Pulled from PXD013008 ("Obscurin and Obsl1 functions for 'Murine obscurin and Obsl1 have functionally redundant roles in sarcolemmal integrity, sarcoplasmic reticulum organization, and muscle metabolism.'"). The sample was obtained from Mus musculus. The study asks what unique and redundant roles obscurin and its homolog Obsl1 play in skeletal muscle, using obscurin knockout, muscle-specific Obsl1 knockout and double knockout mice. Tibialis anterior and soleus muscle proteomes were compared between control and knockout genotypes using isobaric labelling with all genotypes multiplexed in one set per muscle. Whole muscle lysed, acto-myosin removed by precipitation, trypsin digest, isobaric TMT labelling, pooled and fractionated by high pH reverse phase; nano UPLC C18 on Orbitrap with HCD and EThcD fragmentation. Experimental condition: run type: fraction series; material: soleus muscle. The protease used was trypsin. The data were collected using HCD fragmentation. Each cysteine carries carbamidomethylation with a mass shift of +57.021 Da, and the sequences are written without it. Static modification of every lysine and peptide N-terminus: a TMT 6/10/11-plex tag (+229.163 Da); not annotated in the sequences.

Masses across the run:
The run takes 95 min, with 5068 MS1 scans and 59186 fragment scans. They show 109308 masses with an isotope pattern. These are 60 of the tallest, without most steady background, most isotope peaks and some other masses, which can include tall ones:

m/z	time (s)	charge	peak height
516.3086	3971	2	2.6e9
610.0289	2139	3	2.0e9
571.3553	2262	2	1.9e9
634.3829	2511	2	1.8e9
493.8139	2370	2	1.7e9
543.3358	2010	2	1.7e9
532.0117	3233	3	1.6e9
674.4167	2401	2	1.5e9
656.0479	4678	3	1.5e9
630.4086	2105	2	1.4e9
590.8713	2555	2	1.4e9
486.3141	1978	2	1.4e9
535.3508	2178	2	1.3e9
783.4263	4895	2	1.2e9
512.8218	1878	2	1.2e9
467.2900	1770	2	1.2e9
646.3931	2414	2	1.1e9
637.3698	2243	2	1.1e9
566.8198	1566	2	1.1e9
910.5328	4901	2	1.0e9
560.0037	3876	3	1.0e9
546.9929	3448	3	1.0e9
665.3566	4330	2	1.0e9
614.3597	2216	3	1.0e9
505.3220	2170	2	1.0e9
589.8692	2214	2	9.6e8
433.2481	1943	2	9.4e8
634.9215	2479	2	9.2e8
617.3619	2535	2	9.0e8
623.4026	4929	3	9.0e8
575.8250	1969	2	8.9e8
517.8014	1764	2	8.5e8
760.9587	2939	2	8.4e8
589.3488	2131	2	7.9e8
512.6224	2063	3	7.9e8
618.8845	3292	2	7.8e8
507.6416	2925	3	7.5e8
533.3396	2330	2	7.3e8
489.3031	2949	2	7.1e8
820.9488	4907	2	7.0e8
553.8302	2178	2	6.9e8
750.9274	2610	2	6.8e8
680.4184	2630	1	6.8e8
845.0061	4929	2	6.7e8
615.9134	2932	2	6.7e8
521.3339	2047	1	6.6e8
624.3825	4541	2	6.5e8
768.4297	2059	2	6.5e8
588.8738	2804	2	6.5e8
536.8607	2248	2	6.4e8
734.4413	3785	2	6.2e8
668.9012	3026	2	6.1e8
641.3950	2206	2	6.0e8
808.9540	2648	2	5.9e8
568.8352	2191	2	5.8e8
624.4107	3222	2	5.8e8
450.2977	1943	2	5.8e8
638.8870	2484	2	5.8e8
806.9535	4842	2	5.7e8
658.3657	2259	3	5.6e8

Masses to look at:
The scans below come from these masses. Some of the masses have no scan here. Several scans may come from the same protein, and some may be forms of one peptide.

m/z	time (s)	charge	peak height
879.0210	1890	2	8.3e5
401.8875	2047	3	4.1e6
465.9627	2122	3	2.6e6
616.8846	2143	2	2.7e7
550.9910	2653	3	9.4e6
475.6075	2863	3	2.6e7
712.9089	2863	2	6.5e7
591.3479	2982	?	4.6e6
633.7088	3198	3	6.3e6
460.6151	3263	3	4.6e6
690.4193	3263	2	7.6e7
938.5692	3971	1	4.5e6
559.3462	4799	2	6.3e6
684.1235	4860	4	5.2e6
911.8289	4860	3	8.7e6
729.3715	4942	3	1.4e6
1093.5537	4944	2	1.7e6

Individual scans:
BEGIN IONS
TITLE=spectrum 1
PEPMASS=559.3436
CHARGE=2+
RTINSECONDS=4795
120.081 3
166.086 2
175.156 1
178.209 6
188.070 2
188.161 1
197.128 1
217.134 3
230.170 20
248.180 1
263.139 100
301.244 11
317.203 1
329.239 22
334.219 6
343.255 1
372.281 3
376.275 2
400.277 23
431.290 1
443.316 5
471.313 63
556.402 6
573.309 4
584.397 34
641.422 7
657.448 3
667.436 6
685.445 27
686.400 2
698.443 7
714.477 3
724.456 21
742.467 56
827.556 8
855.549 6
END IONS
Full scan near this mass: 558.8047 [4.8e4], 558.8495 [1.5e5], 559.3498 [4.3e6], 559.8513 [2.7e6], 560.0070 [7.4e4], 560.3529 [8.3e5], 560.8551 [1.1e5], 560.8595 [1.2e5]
Potential peptides:
  VAALTGLPF (confidence 99%)
Source protein: Fumarate hydratase, mitochondrial (Fh, P97807)
Marked peaks:
166.086  y1
263.139  y2
329.239  b1
400.277  b2
471.313  b3
584.397  b4
685.445  b5
742.467  b6
855.549  b7
667.436  b5-18
724.456  b6-18
301.244  a1
372.281  a2
443.316  a3
556.402  a4
657.448  a5
827.556  a7
120.081  imm. F
230.170  whole tag

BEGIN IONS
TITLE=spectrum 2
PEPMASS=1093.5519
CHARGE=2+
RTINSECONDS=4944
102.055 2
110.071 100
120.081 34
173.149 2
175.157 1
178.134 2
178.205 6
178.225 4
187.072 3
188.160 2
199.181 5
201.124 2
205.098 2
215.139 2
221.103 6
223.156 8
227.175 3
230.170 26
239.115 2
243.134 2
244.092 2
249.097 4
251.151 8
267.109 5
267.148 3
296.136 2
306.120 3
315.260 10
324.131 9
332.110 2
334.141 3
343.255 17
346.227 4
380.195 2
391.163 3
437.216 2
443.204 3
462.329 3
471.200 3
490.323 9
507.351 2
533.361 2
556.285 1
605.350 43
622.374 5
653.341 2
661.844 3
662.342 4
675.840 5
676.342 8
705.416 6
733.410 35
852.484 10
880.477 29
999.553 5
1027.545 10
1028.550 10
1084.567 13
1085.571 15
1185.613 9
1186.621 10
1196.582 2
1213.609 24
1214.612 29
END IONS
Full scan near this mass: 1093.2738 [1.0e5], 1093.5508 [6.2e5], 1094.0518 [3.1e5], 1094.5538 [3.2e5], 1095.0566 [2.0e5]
Potential peptides:
  LFDQFFGEHLLESDLF (confidence 99%)
Source protein: Alpha-crystallin B chain (Cryab, P23927)
Marked peaks:
343.255  b1
490.323  b2
605.350  b3
733.410  b4
880.477  b5
1027.545  b6
1084.567  b7
1213.609  b8
675.840  b9^2
1196.582  b8-17
315.260  a1
462.329  a2
705.416  a4
852.484  a5
999.553  a6
1185.613  a8
187.072  internal GE
199.181  internal LL-28
205.098  internal FG
215.139  internal LE-28
223.156  internal HL-28
227.175  internal LL
239.115  internal EH-28
243.134  internal LE
244.092  internal DQ
249.097  internal EH-18
251.151  internal HL
267.109  internal EH
306.120  internal GEH-18
324.131  internal GEH
332.110  internal ESD
334.141  internal FGE
380.195  internal EHL
391.163  internal FDQ
437.216  internal GEHL
471.200  internal FGEH
102.055  imm. E
110.071  imm. H
120.081  imm. F
230.170  whole tag
676.342  b9^2 isotope
1028.550  b6 isotope
1085.571  b7 isotope
1186.621  a8 isotope
1214.612  b8 isotope

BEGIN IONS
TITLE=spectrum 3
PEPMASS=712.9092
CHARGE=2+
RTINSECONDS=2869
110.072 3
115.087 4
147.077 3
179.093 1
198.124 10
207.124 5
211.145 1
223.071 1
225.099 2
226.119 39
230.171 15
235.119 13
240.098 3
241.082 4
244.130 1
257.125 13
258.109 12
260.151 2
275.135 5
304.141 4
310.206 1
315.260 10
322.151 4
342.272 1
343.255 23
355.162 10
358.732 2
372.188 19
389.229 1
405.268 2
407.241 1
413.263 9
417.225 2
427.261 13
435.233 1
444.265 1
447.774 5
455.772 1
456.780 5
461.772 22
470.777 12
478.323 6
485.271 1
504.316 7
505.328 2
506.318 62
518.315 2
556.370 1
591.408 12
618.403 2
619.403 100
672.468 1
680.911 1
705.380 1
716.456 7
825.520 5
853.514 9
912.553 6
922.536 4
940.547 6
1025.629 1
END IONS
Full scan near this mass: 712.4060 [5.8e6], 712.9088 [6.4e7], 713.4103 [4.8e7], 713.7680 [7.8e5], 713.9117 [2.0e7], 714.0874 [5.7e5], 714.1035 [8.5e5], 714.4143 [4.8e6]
Potential peptides:
  IYLPHSLPQQ (confidence 99%)
Source protein: ATP synthase F(0) complex subunit 8 (Mtatp8, P03930)
Marked peaks:
147.077  y1
275.135  y2
372.188  y3
485.271  y4
343.255  b1
506.318  b2
619.403  b3
716.456  b4
853.514  b5
427.261  b5^2
940.547  b6
470.777  b6^2
257.125  y2-18
258.109  y2-17
355.162  y3-17
922.536  b6-18
461.772  b6-18^2
518.315  b7-18^2
315.260  a1
478.323  a2
591.408  a3
825.520  a5
912.553  a6
198.124  internal PQ-28
207.124  internal PH-28
211.145  internal LP
225.099  internal HS
226.119  internal PQ
235.119  internal PH
304.141  internal PHS-18
322.151  internal PHS
435.233  internal LPHS
110.072  imm. H
230.171  whole tag

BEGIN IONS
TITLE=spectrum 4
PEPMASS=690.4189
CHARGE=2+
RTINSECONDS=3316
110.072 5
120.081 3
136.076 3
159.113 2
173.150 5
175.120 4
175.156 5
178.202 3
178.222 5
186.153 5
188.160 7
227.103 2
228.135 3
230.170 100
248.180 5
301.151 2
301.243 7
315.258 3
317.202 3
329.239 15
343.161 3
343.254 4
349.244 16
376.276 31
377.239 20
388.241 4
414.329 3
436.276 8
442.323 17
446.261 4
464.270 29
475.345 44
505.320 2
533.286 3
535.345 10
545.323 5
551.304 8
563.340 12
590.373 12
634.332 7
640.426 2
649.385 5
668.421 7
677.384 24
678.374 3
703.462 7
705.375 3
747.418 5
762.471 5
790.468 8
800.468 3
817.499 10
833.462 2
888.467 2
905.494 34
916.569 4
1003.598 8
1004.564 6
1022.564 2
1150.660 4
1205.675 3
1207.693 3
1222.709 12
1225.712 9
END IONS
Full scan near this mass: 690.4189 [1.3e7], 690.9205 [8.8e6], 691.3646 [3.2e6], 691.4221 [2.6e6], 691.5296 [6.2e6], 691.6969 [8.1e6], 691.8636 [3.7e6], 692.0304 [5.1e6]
Potential peptides:
  FSVNLDVK (confidence 99%)
Source protein: Alpha-crystallin B chain (Cryab, P23927)
Marked peaks:
376.276  y1
475.345  y2
590.373  y3
703.462  y4
817.499  y5
916.569  y6
1003.598  y7
377.239  b1
464.270  b2
563.340  b3
677.384  b4
790.468  b5
905.494  b6
1004.564  b7
800.468  y5-17
446.261  b2-18
888.467  b6-17
349.244  a1
436.276  a2
535.345  a3
649.385  a4
762.471  a5
228.135  internal NL
301.151  internal SVN
343.161  internal NLD
120.081  imm. F
230.170  whole tag

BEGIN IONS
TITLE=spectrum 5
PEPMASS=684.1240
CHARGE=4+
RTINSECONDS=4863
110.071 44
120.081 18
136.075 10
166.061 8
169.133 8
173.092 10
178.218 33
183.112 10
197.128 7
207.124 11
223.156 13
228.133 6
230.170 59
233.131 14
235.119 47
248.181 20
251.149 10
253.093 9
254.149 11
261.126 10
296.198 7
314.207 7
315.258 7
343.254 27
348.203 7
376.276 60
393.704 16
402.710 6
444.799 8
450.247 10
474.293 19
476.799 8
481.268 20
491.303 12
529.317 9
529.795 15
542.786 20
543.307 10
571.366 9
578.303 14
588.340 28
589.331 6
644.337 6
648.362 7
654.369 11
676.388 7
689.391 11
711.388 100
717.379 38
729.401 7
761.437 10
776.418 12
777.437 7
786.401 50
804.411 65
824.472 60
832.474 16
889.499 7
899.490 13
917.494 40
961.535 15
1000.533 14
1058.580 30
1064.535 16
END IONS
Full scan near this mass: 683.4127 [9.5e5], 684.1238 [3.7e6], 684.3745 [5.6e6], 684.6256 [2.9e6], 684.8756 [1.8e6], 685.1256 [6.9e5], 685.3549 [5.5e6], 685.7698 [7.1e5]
Potential peptides:
  LMNESLM(ox)LVTALNPHIGYDK (confidence 99%)
Source protein: Fumarate hydratase, mitochondrial (Fh, P97807)
Marked peaks:
376.276  y1
491.303  y2
654.369  y3
711.388  y4
824.472  y5
961.535  y6
481.268  y6^2
1058.580  y7
529.795  y7^2
729.401  y11^2
343.254  b1
474.293  b2
588.340  b3
717.379  b4
804.411  b5
917.494  b6
1064.535  b7
578.303  y8-17^2
1000.533  y16-17^2
786.401  b5-18
899.490  b6-18
315.258  a1
776.418  a5
889.499  a6
173.092  internal TA
207.124  internal PH-28
223.156  internal HI-28
228.133  internal LN
233.131  internal LM(ox)-28
235.119  internal PH
251.149  internal HI
261.126  internal LM(ox)
296.198  internal LVT-18
314.207  internal LVT
348.203  internal PHI
110.071  imm. H
136.075  imm. Y
230.170  whole tag

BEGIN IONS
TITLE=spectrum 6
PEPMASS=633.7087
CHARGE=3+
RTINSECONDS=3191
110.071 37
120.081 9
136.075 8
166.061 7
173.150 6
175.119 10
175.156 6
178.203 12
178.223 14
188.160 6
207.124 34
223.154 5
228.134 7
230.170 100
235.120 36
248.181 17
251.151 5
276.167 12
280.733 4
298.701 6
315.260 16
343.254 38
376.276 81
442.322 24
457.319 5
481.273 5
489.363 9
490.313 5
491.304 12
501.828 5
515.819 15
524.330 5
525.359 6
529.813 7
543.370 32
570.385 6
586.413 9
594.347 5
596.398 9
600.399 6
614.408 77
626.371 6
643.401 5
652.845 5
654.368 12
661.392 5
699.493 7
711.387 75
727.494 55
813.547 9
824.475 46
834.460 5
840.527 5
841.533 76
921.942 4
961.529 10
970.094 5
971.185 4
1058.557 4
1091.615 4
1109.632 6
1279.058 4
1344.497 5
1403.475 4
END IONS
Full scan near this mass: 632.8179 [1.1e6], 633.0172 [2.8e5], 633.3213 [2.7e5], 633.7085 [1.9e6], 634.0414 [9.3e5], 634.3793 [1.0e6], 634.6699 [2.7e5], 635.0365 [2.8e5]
Against scan 5, this peptide measures about 834.36 Da lighter. Recurring here: that scan's b1, y1, y2, y3, y4, y5, y6 and y6^2.
Potential peptides:
  LVTALNPHIGYDK (confidence 99%)
Source protein: Fumarate hydratase, mitochondrial (Fh, P97807)
Marked peaks:
376.276  y1
491.304  y2
654.368  y3
711.387  y4
824.475  y5
961.529  y6
481.273  y6^2
343.254  b1
442.322  b2
543.370  b3
614.408  b4
727.494  b5
841.533  b6
525.359  b3-18
596.398  b4-18
529.813  b8-17^2
315.260  a1
586.413  a4
699.493  a5
207.124  internal PH-28
223.154  internal HI-28
228.134  internal LN
235.120  internal PH
251.151  internal HI
110.071  imm. H
136.075  imm. Y
230.170  whole tag

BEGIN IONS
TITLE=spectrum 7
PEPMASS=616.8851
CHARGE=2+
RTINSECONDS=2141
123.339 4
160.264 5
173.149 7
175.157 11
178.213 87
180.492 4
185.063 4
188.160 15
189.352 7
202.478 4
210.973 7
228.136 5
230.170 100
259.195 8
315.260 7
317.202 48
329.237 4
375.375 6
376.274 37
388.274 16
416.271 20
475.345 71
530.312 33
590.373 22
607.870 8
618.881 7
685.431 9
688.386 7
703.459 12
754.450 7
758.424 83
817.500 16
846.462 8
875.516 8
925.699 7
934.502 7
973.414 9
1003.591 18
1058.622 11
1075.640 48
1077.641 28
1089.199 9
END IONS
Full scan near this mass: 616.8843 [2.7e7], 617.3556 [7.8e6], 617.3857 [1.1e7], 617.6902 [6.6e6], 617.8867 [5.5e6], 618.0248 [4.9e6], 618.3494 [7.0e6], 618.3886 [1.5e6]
Compared with scan 4, the neutral mass is about 147.07 Da lighter. The peaks in common include that scan's y1, y2, y3, y4 and y5. Shifted by that mass: scan 4's b2 to 317.202 (b1 here), b3 to 416.271 (b2 here), b4 to 530.312 (b3 here), b6 to 758.424 (b5 here).
Potential peptides:
  SVNLDVK (confidence 99%)
Source protein: Alpha-crystallin B chain (Cryab, P23927)
Marked peaks:
376.274  y1
475.345  y2
590.373  y3
703.459  y4
817.500  y5
317.202  b1
416.271  b2
530.312  b3
758.424  b5
388.274  a2
228.136  internal NL
230.170  whole tag

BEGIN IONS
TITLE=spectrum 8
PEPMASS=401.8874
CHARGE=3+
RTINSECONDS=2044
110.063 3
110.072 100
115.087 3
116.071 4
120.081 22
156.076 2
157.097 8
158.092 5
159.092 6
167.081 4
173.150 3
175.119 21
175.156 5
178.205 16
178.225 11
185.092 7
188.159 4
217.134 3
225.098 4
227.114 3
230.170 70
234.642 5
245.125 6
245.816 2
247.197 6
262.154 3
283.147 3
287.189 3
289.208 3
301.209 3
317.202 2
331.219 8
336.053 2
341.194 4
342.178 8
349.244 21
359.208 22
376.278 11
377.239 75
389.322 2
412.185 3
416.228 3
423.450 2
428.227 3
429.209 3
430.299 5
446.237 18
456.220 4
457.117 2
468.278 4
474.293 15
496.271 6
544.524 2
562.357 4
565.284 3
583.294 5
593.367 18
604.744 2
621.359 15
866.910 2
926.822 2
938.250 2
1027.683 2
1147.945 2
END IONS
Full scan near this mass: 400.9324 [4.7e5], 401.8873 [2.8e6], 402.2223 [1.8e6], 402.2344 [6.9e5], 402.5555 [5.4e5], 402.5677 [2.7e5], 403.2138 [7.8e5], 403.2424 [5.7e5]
Potential peptides:
  FPFHSPSR (confidence 99%)
Source protein: Alpha-crystallin B chain (Cryab, P23927)
Marked peaks:
175.119  y1
262.154  y2
359.208  y3
446.237  y4
583.294  y5
377.239  b1
474.293  b2
621.359  b3
158.092  y1-17
245.125  y2-17
341.194  y3-18
342.178  y3-17
428.227  y4-18
429.209  y4-17
565.284  y5-18
283.147  y5-18^2
349.244  a1
593.367  a3
157.097  internal SP-28
167.081  internal SP-18
185.092  internal SP
225.098  internal HS
110.072  imm. H
120.081  imm. F
230.170  whole tag

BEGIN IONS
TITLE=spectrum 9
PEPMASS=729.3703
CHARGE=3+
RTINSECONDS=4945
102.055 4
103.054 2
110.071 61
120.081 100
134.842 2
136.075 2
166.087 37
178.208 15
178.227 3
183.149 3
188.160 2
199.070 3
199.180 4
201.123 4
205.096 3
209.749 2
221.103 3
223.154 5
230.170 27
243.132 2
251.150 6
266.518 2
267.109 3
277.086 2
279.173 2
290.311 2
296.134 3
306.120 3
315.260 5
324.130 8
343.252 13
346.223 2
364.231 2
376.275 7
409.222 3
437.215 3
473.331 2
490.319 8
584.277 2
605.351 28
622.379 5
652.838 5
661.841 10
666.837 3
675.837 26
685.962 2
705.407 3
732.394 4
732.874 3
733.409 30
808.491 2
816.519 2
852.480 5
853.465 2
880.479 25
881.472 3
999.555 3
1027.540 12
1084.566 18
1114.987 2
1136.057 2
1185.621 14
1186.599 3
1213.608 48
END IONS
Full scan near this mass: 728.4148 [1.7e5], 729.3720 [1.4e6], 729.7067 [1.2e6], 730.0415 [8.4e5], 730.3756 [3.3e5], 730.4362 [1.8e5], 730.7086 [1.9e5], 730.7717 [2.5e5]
Same neutral mass as scan 2, in a different charge state and at about the same time. Shared peaks include that scan's b2, b3, b4, b5, b6, b7, b8 and b9^2.
Potential peptides:
  LFDQFFGEHLLESDLF (confidence 99%)
Source protein: Alpha-crystallin B chain (Cryab, P23927)
Marked peaks:
166.087  y1
279.173  y2
343.252  b1
490.319  b2
605.351  b3
733.409  b4
880.479  b5
1027.540  b6
1084.566  b7
1213.608  b8
675.837  b9^2
666.837  b9-18^2
315.260  a1
852.480  a5
999.555  a6
1185.621  a8
205.096  internal FG
223.154  internal HL-28
243.132  internal LE
251.150  internal HL
267.109  internal EH
306.120  internal GEH-18
324.130  internal GEH
364.231  internal HLL
437.215  internal GEHL
102.055  imm. E
110.071  imm. H
120.081  imm. F
230.170  whole tag

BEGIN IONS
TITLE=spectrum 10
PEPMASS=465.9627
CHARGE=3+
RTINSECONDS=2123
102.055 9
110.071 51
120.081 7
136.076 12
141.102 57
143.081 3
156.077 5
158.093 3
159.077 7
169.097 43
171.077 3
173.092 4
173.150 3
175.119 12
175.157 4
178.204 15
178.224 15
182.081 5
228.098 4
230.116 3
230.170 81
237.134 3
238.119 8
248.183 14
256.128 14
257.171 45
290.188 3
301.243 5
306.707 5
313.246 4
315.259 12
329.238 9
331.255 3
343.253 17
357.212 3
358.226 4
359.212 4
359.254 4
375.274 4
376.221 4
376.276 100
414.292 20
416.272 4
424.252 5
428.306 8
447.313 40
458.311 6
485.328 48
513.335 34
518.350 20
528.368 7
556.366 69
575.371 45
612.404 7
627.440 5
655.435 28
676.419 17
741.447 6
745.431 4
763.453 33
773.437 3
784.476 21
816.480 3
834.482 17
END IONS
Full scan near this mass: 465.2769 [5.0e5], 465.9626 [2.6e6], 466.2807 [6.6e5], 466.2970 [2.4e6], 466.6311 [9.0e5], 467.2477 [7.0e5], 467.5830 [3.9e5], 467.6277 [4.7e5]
Potential peptides:
  IAAAVEVHK (confidence 99%)
Source protein: Fumarate hydratase, mitochondrial (Fh, P97807)
Marked peaks:
376.276  y1
513.335  y2
257.171  y2^2
612.404  y3
306.707  y3^2
741.447  y4
343.253  b1
414.292  b2
485.328  b3
556.366  b4
655.435  b5
784.476  b6
315.259  a1
528.368  a4
627.440  a5
143.081  internal AA
237.134  internal VH
102.055  imm. E
110.071  imm. H
230.170  whole tag

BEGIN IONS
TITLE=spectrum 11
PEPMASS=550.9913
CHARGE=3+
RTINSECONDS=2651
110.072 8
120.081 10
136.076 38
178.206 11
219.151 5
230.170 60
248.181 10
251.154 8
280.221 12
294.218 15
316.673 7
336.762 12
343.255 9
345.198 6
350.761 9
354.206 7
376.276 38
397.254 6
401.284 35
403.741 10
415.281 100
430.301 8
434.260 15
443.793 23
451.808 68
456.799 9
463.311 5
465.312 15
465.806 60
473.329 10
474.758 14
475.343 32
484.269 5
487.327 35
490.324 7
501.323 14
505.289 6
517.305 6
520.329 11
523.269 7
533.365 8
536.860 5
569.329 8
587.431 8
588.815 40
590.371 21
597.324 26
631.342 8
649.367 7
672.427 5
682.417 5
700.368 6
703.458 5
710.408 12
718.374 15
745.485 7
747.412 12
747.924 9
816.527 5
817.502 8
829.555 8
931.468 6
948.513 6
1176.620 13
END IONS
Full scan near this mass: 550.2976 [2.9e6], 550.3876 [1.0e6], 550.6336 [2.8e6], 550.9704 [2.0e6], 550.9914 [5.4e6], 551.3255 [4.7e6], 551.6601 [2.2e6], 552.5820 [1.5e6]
Against scan 4, the neutral mass is about 271.13 Da heavier. The peaks in common include scan 4's y1, y2, y3, y4 and y5. Moved by the same mass: that scan's b4 to 948.513 (b6 here), b6 to 1176.620 (b8 here).
Potential peptides:
  DRFSVNLDVK (confidence 99%)
Source protein: Alpha-crystallin B chain (Cryab, P23927)
Marked peaks:
376.276  y1
475.343  y2
590.371  y3
703.458  y4
817.502  y5
345.198  b1
251.154  b2^2
948.513  b6
474.758  b6^2
1176.620  b8
588.815  b8^2
484.269  b2-17
631.342  b3-17
718.374  b4-17
120.081  imm. F
230.170  whole tag

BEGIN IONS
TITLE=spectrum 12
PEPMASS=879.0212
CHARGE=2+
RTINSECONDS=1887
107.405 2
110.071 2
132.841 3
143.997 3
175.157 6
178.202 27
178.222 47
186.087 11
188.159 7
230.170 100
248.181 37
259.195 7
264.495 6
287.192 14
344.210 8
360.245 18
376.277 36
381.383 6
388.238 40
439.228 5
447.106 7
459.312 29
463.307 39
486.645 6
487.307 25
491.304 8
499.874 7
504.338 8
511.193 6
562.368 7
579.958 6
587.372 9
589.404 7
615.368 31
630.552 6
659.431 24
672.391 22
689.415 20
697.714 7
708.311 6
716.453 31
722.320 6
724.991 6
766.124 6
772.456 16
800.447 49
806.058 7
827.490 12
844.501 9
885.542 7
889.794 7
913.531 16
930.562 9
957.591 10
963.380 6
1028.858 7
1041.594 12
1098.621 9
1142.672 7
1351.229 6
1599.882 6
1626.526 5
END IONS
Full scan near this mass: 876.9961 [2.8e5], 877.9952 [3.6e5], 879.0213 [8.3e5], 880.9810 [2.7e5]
Potential peptides:
  GTVQGQLQGPVSK (confidence 99%)
Source protein: Acylphosphatase-1 (Acyp1, P56376)
Marked peaks:
376.277  y1
463.307  y2
562.368  y3
659.431  y4
716.453  y5
844.501  y6
957.591  y7
1142.672  y9
287.192  b1
388.238  b2
487.307  b3
615.368  b4
672.391  b5
800.447  b6
913.531  b7
1041.594  b8
1098.621  b9
827.490  y6-17
259.195  a1
360.245  a2
459.312  a3
587.372  a4
772.456  a6
885.542  a7
186.087  internal QG
230.170  whole tag

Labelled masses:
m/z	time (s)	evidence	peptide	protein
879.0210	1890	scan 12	GTVQGQLQGPVSK	Acyp1
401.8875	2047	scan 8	FPFHSPSR	Cryab
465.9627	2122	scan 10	IAAAVEVHK	Fh
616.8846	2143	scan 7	SVNLDVK	Cryab
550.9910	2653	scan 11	DRFSVNLDVK	Cryab
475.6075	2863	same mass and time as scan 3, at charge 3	IYLPHSLPQQ	Mtatp8
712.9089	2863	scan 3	IYLPHSLPQQ	Mtatp8
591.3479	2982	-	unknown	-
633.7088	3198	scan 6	LVTALNPHIGYDK	Fh
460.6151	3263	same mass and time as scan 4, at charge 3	FSVNLDVK	Cryab
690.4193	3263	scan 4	FSVNLDVK	Cryab
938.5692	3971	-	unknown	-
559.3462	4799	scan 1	VAALTGLPF	Fh
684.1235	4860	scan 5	LMNESLM(ox)LVTALNPHIGYDK	Fh
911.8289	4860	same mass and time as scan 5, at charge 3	LMNESLM(ox)LVTALNPHIGYDK	Fh
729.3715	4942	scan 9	LFDQFFGEHLLESDLF	Cryab
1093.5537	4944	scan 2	LFDQFFGEHLLESDLF	Cryab

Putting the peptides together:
- Scans 1, 5, 6 and 10: 4 peptides of Fumarate hydratase, mitochondrial (Fh, P97807). These scans cover residues 194-202, 294-302 and 445-464 of its 507 residues.
- Scans 2, 4, 7, 8, 9 and 11: 5 peptides of Alpha-crystallin B chain (Cryab, P23927). These scans cover residues 15-38 and 73-82 of its 175 residues.